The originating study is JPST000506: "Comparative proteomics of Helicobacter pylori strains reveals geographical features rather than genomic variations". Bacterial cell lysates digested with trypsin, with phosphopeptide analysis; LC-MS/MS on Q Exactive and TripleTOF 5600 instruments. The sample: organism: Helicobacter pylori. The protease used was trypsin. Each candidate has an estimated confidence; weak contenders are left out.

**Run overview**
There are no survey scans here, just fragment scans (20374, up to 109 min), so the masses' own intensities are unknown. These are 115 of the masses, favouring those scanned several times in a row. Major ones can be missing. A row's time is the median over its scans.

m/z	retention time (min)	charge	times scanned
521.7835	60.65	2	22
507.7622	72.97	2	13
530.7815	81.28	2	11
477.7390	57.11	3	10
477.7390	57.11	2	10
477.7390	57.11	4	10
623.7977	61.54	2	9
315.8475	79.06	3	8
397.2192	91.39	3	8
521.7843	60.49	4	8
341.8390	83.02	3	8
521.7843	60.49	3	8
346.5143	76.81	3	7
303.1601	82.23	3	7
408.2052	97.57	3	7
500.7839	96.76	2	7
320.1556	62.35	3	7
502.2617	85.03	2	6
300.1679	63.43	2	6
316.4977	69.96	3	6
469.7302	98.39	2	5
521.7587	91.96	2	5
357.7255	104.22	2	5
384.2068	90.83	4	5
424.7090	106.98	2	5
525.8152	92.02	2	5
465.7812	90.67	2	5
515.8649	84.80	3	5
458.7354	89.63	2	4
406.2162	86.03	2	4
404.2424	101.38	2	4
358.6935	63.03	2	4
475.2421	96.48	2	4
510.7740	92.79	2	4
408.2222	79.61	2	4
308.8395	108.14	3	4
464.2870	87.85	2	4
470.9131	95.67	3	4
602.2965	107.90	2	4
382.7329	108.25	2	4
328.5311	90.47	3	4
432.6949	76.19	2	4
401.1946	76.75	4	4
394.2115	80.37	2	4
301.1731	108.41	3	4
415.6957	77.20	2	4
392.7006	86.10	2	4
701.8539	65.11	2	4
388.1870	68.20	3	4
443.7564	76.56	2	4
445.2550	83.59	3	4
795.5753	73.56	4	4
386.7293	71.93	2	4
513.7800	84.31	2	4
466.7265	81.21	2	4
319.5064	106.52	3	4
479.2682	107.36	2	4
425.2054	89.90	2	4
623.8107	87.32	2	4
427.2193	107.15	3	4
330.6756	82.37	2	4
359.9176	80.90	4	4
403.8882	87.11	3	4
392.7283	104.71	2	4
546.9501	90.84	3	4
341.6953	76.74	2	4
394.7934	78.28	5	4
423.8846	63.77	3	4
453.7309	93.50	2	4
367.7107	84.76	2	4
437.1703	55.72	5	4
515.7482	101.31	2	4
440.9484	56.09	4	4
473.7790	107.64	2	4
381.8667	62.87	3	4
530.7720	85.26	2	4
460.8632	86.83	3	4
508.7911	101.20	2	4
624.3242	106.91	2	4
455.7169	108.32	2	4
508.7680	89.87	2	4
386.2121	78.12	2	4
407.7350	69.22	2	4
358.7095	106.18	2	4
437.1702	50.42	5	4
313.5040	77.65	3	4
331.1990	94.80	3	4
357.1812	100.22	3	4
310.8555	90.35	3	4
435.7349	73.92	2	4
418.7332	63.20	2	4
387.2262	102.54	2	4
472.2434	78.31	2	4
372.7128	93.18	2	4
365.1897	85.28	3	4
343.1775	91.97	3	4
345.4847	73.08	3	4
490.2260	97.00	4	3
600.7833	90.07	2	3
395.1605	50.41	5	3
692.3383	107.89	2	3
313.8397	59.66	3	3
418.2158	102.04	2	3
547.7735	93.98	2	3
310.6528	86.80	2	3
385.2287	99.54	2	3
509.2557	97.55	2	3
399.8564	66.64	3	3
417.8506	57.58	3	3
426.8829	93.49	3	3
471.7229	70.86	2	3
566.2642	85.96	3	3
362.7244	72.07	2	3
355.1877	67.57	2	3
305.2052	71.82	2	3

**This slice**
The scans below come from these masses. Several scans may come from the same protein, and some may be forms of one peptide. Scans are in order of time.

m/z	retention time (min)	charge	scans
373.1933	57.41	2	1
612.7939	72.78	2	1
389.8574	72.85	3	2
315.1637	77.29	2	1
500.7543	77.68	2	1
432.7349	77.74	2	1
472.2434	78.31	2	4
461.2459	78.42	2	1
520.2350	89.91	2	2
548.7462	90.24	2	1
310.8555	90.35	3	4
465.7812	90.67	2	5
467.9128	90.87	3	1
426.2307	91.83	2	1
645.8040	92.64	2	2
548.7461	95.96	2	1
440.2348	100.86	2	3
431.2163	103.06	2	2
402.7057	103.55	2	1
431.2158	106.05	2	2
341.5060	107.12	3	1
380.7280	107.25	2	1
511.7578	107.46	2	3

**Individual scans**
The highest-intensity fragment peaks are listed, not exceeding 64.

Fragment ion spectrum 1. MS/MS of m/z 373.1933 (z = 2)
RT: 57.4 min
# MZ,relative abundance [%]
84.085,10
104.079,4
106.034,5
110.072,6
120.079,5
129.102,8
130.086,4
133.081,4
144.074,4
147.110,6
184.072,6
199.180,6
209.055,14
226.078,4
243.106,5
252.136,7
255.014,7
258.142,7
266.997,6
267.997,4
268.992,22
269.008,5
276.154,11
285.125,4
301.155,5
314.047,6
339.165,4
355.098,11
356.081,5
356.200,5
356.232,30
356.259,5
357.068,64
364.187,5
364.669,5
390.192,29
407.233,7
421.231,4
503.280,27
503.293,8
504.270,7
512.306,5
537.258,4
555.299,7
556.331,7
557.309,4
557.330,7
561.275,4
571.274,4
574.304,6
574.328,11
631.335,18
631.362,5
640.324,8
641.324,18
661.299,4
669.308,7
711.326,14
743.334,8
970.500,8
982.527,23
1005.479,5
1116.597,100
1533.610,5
What it could be:
* NGAINEK [secure]
Peak annotations:
ion	m/z
y1	147.110
y2	276.154
y3	390.192
y4	503.280
y5	574.328
y6	631.335
b3	243.106
b4	356.200
y1-H2O	129.102
y1-NH3	130.086
y2-H2O	258.142
b3-NH3	226.078
b4-NH3	339.165
a2	144.074
precursor-H2O^2	364.187

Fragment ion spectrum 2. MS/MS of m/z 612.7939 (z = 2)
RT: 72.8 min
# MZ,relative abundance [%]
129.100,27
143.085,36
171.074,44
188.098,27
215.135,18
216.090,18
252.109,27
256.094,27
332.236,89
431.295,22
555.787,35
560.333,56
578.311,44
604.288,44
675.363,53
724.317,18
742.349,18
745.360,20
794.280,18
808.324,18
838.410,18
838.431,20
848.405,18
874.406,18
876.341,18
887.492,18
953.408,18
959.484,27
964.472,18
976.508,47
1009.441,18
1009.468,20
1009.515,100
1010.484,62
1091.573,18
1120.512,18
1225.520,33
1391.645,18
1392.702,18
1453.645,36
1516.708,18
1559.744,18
What it could be:
* NTGNYDEVK(cam)K [favoured]
Peak annotations:
ion	m/z
y2	332.236
y3	431.295
y4	560.333
y5	675.363
y6	838.431
y8	1009.515
b7	794.280
y1-H2O	129.100
b3-NH3	256.094
b8-NH3	876.341
precursor-NH3^2	604.288

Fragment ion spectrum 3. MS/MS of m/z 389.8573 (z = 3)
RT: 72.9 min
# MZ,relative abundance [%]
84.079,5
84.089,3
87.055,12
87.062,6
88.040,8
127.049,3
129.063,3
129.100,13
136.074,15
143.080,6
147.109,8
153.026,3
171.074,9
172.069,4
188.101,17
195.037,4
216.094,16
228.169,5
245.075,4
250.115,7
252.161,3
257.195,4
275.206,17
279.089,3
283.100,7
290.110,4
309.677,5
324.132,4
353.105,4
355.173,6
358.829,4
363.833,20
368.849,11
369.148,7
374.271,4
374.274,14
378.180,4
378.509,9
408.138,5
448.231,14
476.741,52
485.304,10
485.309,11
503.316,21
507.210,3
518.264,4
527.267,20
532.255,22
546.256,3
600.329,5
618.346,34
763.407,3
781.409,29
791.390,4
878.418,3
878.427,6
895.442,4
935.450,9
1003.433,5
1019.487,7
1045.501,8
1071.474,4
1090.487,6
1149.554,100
What it could be:
* NTGNYDEVKK [secure]
Peak annotations:
ion	m/z
y2	275.206
y3	374.274
y4	503.316
y4^2	252.161
y5	618.346
y5^2	309.677
y6	781.409
y7	895.442
y7^2	448.231
y8^2	476.741
y9^2	527.267
b2	216.094
y1-H2O	129.100
y2-H2O	257.195
y4-H2O	485.309
y5-H2O	600.329
y6-H2O	763.407
y7-NH3	878.427
y8-NH3	935.450
y9-H2O^2	518.264
b4-H2O	369.148
b9-H2O	1003.433
a1	87.055
a2	188.101
int(VK)	228.169
int(DE)	245.075
int(YDE)	408.138
int(YDEV)	507.210
Imm-K-NH3	84.079
Imm-D	88.040
Imm-Y	136.074

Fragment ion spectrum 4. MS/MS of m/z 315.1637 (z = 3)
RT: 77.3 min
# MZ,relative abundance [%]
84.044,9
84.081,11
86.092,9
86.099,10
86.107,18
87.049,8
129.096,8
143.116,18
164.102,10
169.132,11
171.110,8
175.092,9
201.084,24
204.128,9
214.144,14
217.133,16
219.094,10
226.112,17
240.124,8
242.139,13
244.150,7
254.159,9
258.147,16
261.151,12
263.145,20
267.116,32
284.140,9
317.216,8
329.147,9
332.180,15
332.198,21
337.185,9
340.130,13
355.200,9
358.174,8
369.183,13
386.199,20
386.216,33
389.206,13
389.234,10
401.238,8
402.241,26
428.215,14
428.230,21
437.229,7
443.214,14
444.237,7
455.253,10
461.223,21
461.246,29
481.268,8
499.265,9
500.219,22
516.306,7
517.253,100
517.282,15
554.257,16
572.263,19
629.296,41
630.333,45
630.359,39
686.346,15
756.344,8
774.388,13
What it could be:
* GLSPQEANK [probable]
Peak annotations:
ion	m/z
y2	261.151
y3	332.198
y6	686.346
b2	171.110
b3	258.147
b4	355.200
y5-NH3	572.263
y7-NH3	756.344
b4-H2O	337.185
a2	143.116
Imm-E-H2O	84.044
Imm-K-NH3	84.081
Imm-L/I	86.099

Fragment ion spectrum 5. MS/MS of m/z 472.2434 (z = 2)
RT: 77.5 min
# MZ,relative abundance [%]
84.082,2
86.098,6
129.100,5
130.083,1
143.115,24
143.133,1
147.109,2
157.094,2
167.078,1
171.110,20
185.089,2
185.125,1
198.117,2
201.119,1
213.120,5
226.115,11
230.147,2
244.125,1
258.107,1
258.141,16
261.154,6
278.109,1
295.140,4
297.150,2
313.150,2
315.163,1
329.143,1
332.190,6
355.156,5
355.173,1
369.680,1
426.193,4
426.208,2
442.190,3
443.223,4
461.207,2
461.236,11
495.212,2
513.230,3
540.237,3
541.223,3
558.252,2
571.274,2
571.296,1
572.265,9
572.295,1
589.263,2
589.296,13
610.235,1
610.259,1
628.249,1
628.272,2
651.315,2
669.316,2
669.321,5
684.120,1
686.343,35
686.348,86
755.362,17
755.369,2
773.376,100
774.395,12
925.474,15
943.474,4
The same neutral mass as scan 4, at another charge and at about the same time. Recurring here: scan 4's b2, b3, y2, y3 and y6.
What it could be:
* GLSPQEANK [secure]
Peak annotations:
ion	m/z
y1	147.109
y2	261.154
y3	332.190
y4	461.236
y5	589.296
y6	686.348
y7	773.376
b2	171.110
b3	258.141
y1-H2O	129.100
y2-NH3	244.125
y3-NH3	315.163
y4-H2O	443.223
y5-H2O	571.274
y5-NH3	572.265
y6-NH3	669.321
y7-H2O	755.369
a2	143.115
a3	230.147
precursor	943.474
int(SP)	185.089
int(QE)	258.107
int(SPQ-H2O)	295.140
int(SPQ)	313.150
int(QEA)	329.143
int(PQEA)	426.193
int(SPQE)	442.190
int(PQEAN)	540.237
Imm-L/I	86.098

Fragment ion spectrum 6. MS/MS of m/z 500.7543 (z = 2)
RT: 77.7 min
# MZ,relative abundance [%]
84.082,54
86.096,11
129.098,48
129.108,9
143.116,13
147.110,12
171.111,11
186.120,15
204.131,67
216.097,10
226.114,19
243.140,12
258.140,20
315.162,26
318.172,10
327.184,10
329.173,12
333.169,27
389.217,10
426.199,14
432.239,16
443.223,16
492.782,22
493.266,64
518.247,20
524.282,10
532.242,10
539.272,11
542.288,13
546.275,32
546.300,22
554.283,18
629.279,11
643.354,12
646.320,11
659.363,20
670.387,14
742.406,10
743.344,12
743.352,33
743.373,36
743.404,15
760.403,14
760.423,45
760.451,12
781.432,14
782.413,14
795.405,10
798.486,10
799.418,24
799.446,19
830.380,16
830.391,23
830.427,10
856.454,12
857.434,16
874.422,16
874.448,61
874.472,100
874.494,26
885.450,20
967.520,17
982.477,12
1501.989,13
What it could be: no reliable match

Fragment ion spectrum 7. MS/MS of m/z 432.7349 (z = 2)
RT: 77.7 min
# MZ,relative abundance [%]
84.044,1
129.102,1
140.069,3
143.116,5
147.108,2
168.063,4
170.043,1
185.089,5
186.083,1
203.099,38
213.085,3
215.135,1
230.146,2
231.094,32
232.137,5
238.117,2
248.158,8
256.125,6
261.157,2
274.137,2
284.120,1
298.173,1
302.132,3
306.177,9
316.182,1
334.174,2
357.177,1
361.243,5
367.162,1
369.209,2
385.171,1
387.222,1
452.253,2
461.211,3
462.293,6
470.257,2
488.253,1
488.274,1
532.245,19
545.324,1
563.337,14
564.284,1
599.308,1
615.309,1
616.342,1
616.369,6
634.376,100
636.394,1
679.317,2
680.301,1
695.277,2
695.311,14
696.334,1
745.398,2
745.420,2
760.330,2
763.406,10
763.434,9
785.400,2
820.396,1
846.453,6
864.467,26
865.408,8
What it could be:
* TEATTLTK [uncertain]
* TEATTITK [uncertain]
Peak annotations for the leading candidate:
ion	m/z
y2	248.158
y3	361.243
y4	462.293
y5	563.337
y6	634.376
y7	763.406
b2	231.094
b3	302.132
y1-H2O	129.102
y2-H2O	230.146
y5-H2O	545.324
y6-H2O	616.369
y7-H2O	745.398
b2-H2O	213.085
b3-H2O	284.120
b4-H2O	385.171
b6-H2O	599.308
a2	203.099
a3	274.137
int(TTL-H2O)	298.173
int(TTL)	316.182
int(ATTL)	387.222
Imm-E-H2O	84.044

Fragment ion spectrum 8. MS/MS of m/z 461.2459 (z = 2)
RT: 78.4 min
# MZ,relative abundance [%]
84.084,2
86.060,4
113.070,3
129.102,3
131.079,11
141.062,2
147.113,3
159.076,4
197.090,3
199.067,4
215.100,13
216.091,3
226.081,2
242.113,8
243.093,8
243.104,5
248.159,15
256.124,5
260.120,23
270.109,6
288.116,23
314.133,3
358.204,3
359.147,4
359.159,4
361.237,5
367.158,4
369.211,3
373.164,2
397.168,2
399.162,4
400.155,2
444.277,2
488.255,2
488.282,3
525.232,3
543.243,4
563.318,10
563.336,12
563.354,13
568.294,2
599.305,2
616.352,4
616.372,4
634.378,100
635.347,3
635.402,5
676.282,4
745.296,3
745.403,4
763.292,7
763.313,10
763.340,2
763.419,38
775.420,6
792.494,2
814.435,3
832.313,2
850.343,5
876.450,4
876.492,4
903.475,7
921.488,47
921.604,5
What it could be:
* (cam)-TEATTLTK [uncertain]
* (cam)-TEATTITK [uncertain]
Peak annotations for the leading candidate:
ion	m/z
y1	147.113
y2	248.159
y5	563.336
y6	634.378
y7	763.419
b1	159.076
b2	288.116
b3	359.159
y1-H2O	129.102
y4-H2O	444.277
y6-H2O	616.372
y7-H2O	745.403
b2-H2O	270.109
b5-H2O	543.243
a1	131.079
a2	260.120
precursor	921.488

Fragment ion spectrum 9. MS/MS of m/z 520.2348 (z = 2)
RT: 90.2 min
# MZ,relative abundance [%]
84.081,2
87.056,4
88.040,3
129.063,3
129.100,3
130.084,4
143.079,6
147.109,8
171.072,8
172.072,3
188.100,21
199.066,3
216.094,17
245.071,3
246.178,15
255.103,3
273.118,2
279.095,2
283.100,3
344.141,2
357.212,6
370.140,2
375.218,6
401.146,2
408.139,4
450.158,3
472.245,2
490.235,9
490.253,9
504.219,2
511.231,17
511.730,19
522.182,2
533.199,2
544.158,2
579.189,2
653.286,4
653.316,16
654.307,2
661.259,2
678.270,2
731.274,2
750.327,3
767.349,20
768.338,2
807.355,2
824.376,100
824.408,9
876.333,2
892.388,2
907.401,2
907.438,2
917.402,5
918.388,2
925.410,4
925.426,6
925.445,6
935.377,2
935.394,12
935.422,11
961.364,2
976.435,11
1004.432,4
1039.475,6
Compared with scan 3, this peptide measures about 128.10 Da lighter. Moved by the same mass: scan 3's y3 to 246.178 (y2 here), y4 to 375.218 (y3 here), y5 to 490.253 (y4 here), y6 to 653.316 (y5 here), y7 to 767.349 (y6 here).
What it could be:
* NTGNYDEVK [secure]
Peak annotations:
ion	m/z
y2	246.178
y3	375.218
y4	490.253
y5	653.316
y6	767.349
y7	824.376
y8	925.426
b3	273.118
y1-NH3	130.084
y3-H2O	357.212
y4-H2O	472.245
y6-NH3	750.327
y7-NH3	807.355
y8-H2O	907.401
b4-NH3	370.140
b5-NH3	533.199
b8-NH3	876.333
a1	87.056
a2	188.100
precursor-H2O^2	511.231
precursor-NH3^2	511.730
int(GN)	172.072
int(YD)	279.095
int(DEV)	344.141
int(YDE)	408.139
int(GNYD)	450.158
int(NYDE)	522.182
Imm-K-NH3	84.081
Imm-D	88.040

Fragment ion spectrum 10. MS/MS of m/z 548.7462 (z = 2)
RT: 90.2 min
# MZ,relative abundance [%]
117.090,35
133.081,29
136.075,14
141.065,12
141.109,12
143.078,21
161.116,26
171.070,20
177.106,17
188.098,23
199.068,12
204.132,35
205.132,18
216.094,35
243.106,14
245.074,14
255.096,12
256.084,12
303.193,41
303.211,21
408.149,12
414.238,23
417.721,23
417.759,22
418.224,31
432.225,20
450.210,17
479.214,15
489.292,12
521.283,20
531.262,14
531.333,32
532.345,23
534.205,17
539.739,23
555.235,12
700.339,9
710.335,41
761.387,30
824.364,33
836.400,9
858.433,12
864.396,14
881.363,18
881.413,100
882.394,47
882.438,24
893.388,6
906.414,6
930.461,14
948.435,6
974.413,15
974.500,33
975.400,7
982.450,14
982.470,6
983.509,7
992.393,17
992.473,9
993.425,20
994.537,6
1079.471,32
What it could be:
* NTGNYDEVK(cam) [uncertain]
* NTGNYDE(cam)VK [outside chance]
Peak annotations for the leading candidate:
ion	m/z
y1	204.132
y5	710.335
y6	824.364
y7	881.413
y8	982.450
b2	216.094
y3-H2O	414.238
b2-NH3	199.068
precursor-H2O^2	539.739
Imm-Y	136.075

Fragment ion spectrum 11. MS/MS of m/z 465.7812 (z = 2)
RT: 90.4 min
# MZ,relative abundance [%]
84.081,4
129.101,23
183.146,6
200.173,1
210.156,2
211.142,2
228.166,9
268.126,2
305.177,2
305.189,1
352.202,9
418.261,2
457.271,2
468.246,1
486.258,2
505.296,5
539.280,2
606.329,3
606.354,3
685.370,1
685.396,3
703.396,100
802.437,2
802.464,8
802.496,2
What it could be:
* KVPTSLSAK [secure]
Peak annotations:
ion	m/z
y3	305.177
y4	418.261
y5	505.296
y6	606.354
y7	703.396
y7^2	352.202
y8	802.464
b2	228.166
y1-H2O	129.101
y7-H2O	685.396
b2-NH3	211.142
b6-NH3^2	305.189
a2	200.173
precursor-NH3^2	457.271
int(PTSLS)	486.258
Imm-K-NH3	84.081

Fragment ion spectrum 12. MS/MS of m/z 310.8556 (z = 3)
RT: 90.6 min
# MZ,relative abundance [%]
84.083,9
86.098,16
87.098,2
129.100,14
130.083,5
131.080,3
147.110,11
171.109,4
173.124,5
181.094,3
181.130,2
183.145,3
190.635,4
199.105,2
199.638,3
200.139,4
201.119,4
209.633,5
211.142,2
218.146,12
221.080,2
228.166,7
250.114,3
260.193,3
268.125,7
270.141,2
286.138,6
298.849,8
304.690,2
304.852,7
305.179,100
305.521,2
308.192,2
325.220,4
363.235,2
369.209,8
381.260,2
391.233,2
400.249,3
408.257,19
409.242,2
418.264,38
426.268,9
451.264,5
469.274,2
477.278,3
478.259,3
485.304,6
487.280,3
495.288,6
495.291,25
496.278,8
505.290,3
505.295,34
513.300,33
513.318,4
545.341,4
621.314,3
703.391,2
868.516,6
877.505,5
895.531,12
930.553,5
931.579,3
The same neutral mass as scan 11, in a different charge state and at about the same time. Shared peaks include that scan's b2, y3, y4, y5 and y7.
What it could be:
* KVPTSLSAK [secure]
Peak annotations:
ion	m/z
y1	147.110
y2	218.146
y3	305.179
y4	418.264
y4^2	209.633
y5	505.295
y7	703.391
b2	228.166
b3	325.220
b4	426.268
b5	513.300
y1-H2O	129.100
y1-NH3	130.083
y2-H2O	200.139
y2-NH3	201.119
y4-H2O	400.249
y5-H2O	487.280
b2-NH3	211.142
b3-NH3	308.192
b4-H2O	408.257
b4-NH3	409.242
b5-H2O	495.291
b5-NH3	496.278
b6-H2O^2	304.690
a5	485.304
precursor-H2O^3	304.852
precursor	930.553
int(PT-CO)	171.109
int(PT-H2O)	181.094
int(PT)	199.105
int(PTS-H2O)	268.125
int(PTS)	286.138
Imm-L/I	86.098

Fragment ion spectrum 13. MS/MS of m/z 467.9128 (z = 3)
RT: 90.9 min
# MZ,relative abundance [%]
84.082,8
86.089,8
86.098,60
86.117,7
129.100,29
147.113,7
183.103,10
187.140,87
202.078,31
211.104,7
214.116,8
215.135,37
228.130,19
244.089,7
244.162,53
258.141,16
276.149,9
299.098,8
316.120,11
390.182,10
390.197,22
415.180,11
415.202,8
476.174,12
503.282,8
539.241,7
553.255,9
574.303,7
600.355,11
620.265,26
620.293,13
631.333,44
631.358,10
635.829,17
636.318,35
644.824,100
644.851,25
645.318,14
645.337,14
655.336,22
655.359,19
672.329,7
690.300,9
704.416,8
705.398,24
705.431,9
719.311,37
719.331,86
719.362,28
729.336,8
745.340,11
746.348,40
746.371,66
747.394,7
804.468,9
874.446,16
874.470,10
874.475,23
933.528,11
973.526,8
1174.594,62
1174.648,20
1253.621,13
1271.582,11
What it could be:
* INSNVKDGAINEK [secure]
Peak annotations:
ion	m/z
y1	147.113
y3	390.197
y4	503.282
y6	631.333
y7	746.371
y8	874.470
y9	973.526
y11	1174.594
y12^2	644.824
b2	228.130
y1-H2O	129.100
y2-H2O	258.141
y7-NH3	729.336
y12-H2O^2	635.829
y12-NH3^2	636.318
b2-NH3	211.104
int(DGA)	244.089
Imm-K-NH3	84.082
Imm-L/I	86.098

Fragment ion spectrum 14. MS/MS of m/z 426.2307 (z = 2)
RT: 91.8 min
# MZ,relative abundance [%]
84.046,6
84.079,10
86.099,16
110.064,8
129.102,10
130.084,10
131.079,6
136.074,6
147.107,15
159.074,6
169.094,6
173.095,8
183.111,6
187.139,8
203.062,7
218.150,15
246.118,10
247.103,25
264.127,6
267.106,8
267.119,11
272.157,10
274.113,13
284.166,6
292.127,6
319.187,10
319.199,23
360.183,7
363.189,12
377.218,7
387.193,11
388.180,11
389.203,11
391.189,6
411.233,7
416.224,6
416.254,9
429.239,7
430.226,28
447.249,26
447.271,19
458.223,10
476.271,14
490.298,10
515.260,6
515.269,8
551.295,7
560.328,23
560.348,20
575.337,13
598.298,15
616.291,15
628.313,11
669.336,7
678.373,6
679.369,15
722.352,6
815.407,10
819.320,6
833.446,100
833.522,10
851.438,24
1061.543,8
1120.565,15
What it could be:
* QYLQTAK [secure]
Peak annotations:
ion	m/z
y2	218.150
y3	319.199
y4	447.249
y5	560.348
b2	292.127
y1-H2O	129.102
y1-NH3	130.084
y4-H2O	429.239
y4-NH3	430.226
y5-NH3^2	272.157
b3-NH3	388.180
b4-H2O	515.260
a3	377.218
Imm-Q-NH3	84.046
Imm-L/I	86.099
Imm-Y	136.074

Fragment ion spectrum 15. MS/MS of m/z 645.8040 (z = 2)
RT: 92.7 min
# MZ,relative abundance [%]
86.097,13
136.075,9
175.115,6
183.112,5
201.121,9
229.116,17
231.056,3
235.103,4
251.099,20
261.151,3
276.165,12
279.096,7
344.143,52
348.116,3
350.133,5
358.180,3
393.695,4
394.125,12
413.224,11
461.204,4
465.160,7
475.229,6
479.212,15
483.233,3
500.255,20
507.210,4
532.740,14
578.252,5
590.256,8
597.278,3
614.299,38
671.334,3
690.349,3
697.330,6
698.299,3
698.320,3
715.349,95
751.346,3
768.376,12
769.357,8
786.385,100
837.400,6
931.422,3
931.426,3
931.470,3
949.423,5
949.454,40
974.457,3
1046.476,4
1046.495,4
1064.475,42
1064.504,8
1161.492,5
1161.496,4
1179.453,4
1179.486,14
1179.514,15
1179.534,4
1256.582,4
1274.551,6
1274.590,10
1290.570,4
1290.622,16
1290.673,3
What it could be:
* LNNYATNSHTR [probable]
Peak annotations:
ion	m/z
y1	175.115
y2	276.165
y3	413.224
y4	500.255
y5	614.299
y6	715.349
y6^2	358.180
y7	786.385
y7^2	393.695
y8	949.454
y8^2	475.229
y4-NH3	483.233
y5-NH3	597.278
y6-H2O	697.330
y6-NH3	698.320
y7-H2O	768.376
y7-NH3	769.357
y8-H2O	931.426
y9-NH3	1046.476
precursor	1290.622
Imm-L/I	86.097
Imm-Y	136.075

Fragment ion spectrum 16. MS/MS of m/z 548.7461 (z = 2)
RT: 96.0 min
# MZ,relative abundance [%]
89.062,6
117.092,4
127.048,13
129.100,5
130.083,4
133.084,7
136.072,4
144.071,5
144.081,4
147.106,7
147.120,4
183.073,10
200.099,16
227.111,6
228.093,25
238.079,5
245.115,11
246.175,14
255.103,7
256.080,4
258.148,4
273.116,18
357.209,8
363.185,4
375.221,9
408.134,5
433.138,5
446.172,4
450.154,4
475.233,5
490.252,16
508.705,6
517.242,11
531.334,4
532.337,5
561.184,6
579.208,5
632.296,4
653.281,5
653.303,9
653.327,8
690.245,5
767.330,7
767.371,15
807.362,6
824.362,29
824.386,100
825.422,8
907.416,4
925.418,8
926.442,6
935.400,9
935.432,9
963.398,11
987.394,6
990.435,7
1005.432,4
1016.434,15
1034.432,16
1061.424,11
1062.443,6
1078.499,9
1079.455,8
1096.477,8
Relative to scan 9, this peptide measures about 57.02 Da heavier. Shared peaks include that scan's y2, y3, y4, y5, y7 and y8.
What it could be:
* (cam)-NTGNYDEVK [probable]
Peak annotations:
ion	m/z
y2	246.175
y3	375.221
y4	490.252
y5	653.303
y6	767.371
y7	824.386
y8	925.418
b2	273.116
y1-H2O	129.100
y1-NH3	130.083
y3-H2O	357.209
y7-NH3	807.362
y8-H2O	907.416
b2-H2O	255.103
precursor	1096.477
int(YDE)	408.134
Imm-Y	136.072

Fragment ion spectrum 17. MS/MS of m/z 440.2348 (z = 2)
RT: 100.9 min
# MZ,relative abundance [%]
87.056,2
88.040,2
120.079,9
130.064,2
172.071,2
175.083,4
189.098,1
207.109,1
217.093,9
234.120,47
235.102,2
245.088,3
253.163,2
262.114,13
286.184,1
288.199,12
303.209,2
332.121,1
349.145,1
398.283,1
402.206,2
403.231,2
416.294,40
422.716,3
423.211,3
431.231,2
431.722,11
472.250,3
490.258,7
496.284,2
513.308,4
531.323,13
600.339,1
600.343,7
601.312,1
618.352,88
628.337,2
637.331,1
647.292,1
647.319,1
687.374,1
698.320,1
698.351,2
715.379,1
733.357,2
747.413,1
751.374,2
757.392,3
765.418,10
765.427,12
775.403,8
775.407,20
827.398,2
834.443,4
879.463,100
What it could be:
* NFSDIRK [secure]
Peak annotations:
ion	m/z
y2	303.209
y3	416.294
y4	531.323
y5	618.352
y6	765.427
b2	262.114
b3	349.145
b6	733.357
y2-NH3	286.184
y3-H2O	398.283
y4-H2O	513.308
y5-H2O	600.343
y6-H2O	747.413
b2-NH3	245.088
b3-NH3	332.121
a1	87.056
a2	234.120
precursor-H2O^2	431.231
precursor-NH3^2	431.722
precursor	879.463
int(SDIR)	472.250
Imm-F	120.079

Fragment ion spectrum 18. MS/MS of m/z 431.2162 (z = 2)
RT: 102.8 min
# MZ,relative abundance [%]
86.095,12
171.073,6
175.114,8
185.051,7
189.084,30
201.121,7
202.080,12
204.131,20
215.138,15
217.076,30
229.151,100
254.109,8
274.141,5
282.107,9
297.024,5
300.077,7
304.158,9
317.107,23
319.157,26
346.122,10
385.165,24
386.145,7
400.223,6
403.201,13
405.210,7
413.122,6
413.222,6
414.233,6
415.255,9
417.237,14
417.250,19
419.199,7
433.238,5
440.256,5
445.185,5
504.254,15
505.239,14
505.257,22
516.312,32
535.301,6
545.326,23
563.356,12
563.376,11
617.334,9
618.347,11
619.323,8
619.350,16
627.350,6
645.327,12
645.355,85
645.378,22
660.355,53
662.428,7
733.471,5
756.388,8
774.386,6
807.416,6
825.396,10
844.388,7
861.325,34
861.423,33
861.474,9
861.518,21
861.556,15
What it could be:
* SEEVLER [favoured]
Peak annotations:
ion	m/z
y2	304.158
y3	417.250
y4	516.312
y5	645.355
y6	774.386
b3	346.122
b4	445.185
y3-NH3	400.223
y5-H2O	627.350
y6-H2O	756.388
a2	189.084
precursor	861.423
Imm-L/I	86.095

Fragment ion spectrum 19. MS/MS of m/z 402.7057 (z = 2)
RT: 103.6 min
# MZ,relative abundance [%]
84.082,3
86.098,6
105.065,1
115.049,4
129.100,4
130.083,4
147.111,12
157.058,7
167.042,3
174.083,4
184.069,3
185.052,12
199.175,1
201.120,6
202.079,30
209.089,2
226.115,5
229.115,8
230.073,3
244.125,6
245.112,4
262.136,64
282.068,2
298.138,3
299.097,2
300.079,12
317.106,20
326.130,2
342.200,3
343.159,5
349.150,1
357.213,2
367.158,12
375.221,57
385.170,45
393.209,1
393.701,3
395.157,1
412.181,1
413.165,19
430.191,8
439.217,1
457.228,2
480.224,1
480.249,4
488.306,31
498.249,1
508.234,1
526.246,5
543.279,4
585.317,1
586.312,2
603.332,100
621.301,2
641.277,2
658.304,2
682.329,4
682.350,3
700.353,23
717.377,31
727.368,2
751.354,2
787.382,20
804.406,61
What it could be:
* SNDLIDK [secure]
Peak annotations:
ion	m/z
y1	147.111
y2	262.136
y3	375.221
y4	488.306
y5	603.332
y6	717.377
b2	202.079
b3	317.106
b4	430.191
b5	543.279
b6	658.304
y1-H2O	129.100
y1-NH3	130.083
y2-H2O	244.125
y2-NH3	245.112
y3-H2O	357.213
y5-H2O	585.317
y5-NH3	586.312
y6-NH3	700.353
b2-H2O	184.069
b2-NH3	185.052
b3-H2O	299.097
b3-NH3	300.079
b4-H2O	412.181
b4-NH3	413.165
b5-NH3	526.246
b6-NH3	641.277
precursor-H2O^2	393.701
precursor	804.406
int(DL-CO)	201.120
int(DL)	229.115
int(DLI)	342.200
int(NDL)	343.159
int(DLID)	457.228
Imm-L/I	86.098

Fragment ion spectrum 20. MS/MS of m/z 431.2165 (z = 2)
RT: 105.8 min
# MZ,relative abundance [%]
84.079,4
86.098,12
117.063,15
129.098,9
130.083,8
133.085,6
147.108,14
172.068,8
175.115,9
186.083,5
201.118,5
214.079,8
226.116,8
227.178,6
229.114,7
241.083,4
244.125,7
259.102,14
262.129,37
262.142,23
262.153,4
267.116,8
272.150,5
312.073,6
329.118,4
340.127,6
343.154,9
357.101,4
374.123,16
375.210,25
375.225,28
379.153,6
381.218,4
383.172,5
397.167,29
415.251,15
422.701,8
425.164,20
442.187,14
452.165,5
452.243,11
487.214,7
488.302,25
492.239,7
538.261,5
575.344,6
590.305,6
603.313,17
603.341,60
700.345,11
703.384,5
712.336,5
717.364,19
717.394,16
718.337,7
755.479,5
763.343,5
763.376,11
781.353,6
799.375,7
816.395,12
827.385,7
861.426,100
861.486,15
Relative to scan 19, this peptide measures about 57.02 Da heavier. Recurring here: scan 19's y2, y3, y4, y5 and y6. Moved by the same mass: scan 19's b2 to 259.102, b4 to 487.214.
What it could be:
* (cam)-SNDLIDK [favoured]
Peak annotations:
ion	m/z
y2	262.142
y3	375.225
y4	488.302
y5	603.341
y6	717.364
b2	259.102
b4	487.214
y2-H2O	244.125
y6-NH3	700.345
b3-NH3	357.101
precursor-NH3^2	422.701
precursor	861.426
Imm-L/I	86.098

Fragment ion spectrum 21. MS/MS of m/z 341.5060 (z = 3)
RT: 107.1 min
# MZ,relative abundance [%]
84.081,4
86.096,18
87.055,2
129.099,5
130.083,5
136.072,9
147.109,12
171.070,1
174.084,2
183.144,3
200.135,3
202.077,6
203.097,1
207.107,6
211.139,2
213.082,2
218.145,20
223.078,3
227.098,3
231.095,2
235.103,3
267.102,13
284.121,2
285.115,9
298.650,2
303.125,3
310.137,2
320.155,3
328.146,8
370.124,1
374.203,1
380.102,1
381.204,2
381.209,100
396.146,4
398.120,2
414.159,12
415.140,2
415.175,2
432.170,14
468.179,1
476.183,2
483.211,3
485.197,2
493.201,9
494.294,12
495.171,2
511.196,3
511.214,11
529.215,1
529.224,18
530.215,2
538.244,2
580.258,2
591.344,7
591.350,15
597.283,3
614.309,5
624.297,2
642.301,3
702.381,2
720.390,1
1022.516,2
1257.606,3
What it could be:
* NSTEPIYAK [probable]
Peak annotations:
ion	m/z
y2	218.145
y3	381.209
y4	494.294
y5	591.350
y6	720.390
b3	303.125
b4	432.170
b5	529.224
b6	642.301
y1-NH3	130.083
y6-H2O	702.381
b3-H2O	285.115
b4-H2O	414.159
b4-NH3	415.140
b5-H2O	511.214
b6-H2O	624.297
a1	87.055
a2	174.084
a6	614.309
int(TE)	231.095
int(TEP-H2O)	310.137
int(TEP)	328.146
int(PIY)	374.203
Imm-K-NH3	84.081
Imm-L/I	86.096
Imm-Y	136.072

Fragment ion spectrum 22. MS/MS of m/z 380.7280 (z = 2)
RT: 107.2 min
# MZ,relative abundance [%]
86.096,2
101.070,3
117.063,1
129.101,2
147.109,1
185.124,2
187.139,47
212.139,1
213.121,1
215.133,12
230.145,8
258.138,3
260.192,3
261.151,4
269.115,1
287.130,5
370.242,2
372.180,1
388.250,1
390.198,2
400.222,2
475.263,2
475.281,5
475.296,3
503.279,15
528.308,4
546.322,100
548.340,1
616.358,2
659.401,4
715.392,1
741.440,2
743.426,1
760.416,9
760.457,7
What it could be:
* TIASQLK [secure]
Peak annotations:
ion	m/z
y1	147.109
y2	260.192
y3	388.250
y4	475.281
y5	546.322
y6	659.401
b2	215.133
y1-H2O	129.101
y3-H2O	370.242
y5-H2O	528.308
a2	187.139
int(IA)	185.124
int(ASQ)	287.130
Imm-L/I	86.096
Imm-Q	101.070

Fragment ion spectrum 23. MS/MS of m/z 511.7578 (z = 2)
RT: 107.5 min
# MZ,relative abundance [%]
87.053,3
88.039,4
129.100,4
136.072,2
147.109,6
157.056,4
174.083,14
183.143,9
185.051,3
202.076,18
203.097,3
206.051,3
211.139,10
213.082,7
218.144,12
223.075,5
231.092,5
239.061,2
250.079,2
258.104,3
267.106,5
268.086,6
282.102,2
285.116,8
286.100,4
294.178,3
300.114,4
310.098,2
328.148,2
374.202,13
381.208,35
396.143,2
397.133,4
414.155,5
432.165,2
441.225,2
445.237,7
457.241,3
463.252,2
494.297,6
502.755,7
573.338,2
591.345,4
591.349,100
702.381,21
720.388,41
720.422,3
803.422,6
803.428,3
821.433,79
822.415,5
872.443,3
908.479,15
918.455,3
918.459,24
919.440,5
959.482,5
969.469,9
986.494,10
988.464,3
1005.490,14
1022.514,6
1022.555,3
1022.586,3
Same neutral mass as scan 21, in a different charge state and at about the same time. Recurring here: that scan's b4, y2, y3, y4, y5 and y6.
What it could be:
* NSTEPIYAK [secure]
Peak annotations:
ion	m/z
y1	147.109
y2	218.144
y3	381.208
y4	494.297
y5	591.349
y6	720.388
y7	821.433
y8	908.479
b4	432.165
y1-H2O	129.100
y6-H2O	702.381
y7-H2O	803.428
b3-H2O	285.116
b3-NH3	286.100
b4-H2O	414.155
precursor-H2O^2	502.755
precursor	1022.514
int(TEP)	328.148

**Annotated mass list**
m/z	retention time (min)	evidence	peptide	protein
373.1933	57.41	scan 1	NGAINEK	a variant or close relative of cagA
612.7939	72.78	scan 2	NTGNYDEVK(cam)K (uncertain)	cagA, if the peptide is right
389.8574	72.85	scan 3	NTGNYDEVKK	cagA
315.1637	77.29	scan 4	GLSPQEANK	cagA
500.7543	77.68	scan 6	unknown	-
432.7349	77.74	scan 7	TEATTLTK (I or L uncertain)	cagA
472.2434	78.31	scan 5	GLSPQEANK	cagA
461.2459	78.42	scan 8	(cam)-TEATTLTK (I or L uncertain)	cagA
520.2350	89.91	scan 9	NTGNYDEVK	cagA
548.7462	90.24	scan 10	NTGNYDEVK(cam) (only a guess)	cagA, if the peptide is right
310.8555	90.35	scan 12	KVPTSLSAK	a variant or close relative of cagA
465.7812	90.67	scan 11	KVPTSLSAK	a variant or close relative of cagA
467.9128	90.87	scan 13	INSNVKDGAINEK	a variant or close relative of cagA
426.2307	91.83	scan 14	QYLQTAK	UDP-N-acetylmuramoyl-tripeptide--D-alanyl-D-alanine ligase (A0AB37V2E2)
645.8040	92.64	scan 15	LNNYATNSHTR	a variant or close relative of cagA
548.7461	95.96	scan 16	(cam)-NTGNYDEVK	cagA
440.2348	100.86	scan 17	NFSDIRK	cagA
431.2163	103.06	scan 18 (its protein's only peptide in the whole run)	SEEVLER (uncertain)	murD, if the peptide is right (rests on one peptide)
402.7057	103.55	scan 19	SNDLIDK	cagA (or a close relative)
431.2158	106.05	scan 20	(cam)-SNDLIDK (uncertain)	cagA (or a close relative), if the peptide is right
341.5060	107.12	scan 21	NSTEPIYAK	a variant or close relative of cagA
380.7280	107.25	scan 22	TIASQLK	UDP-N-acetylmuramoyl-tripeptide--D-alanyl-D-alanine ligase (A0AB37V2E2)
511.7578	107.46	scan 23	NSTEPIYAK	a variant or close relative of cagA

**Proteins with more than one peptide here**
- Scans 1, 3, 4, 5, 7, 8, 9, 11, 12, 13, 15, 16, 17, 19, 21 and 23: 11 peptides of Cag pathogenicity island protein (cagA, Q9RF16) or of its close relatives. Scans 2, 10 and 20 may belong here too.
- Scans 14 and 22: 2 peptides of UDP-N-acetylmuramoyl-tripeptide--D-alanyl-D-alanine ligase (EC547_00285, A0AB37V2E2). These scans cover residues 153-159 and 450-456 of its 493 residues.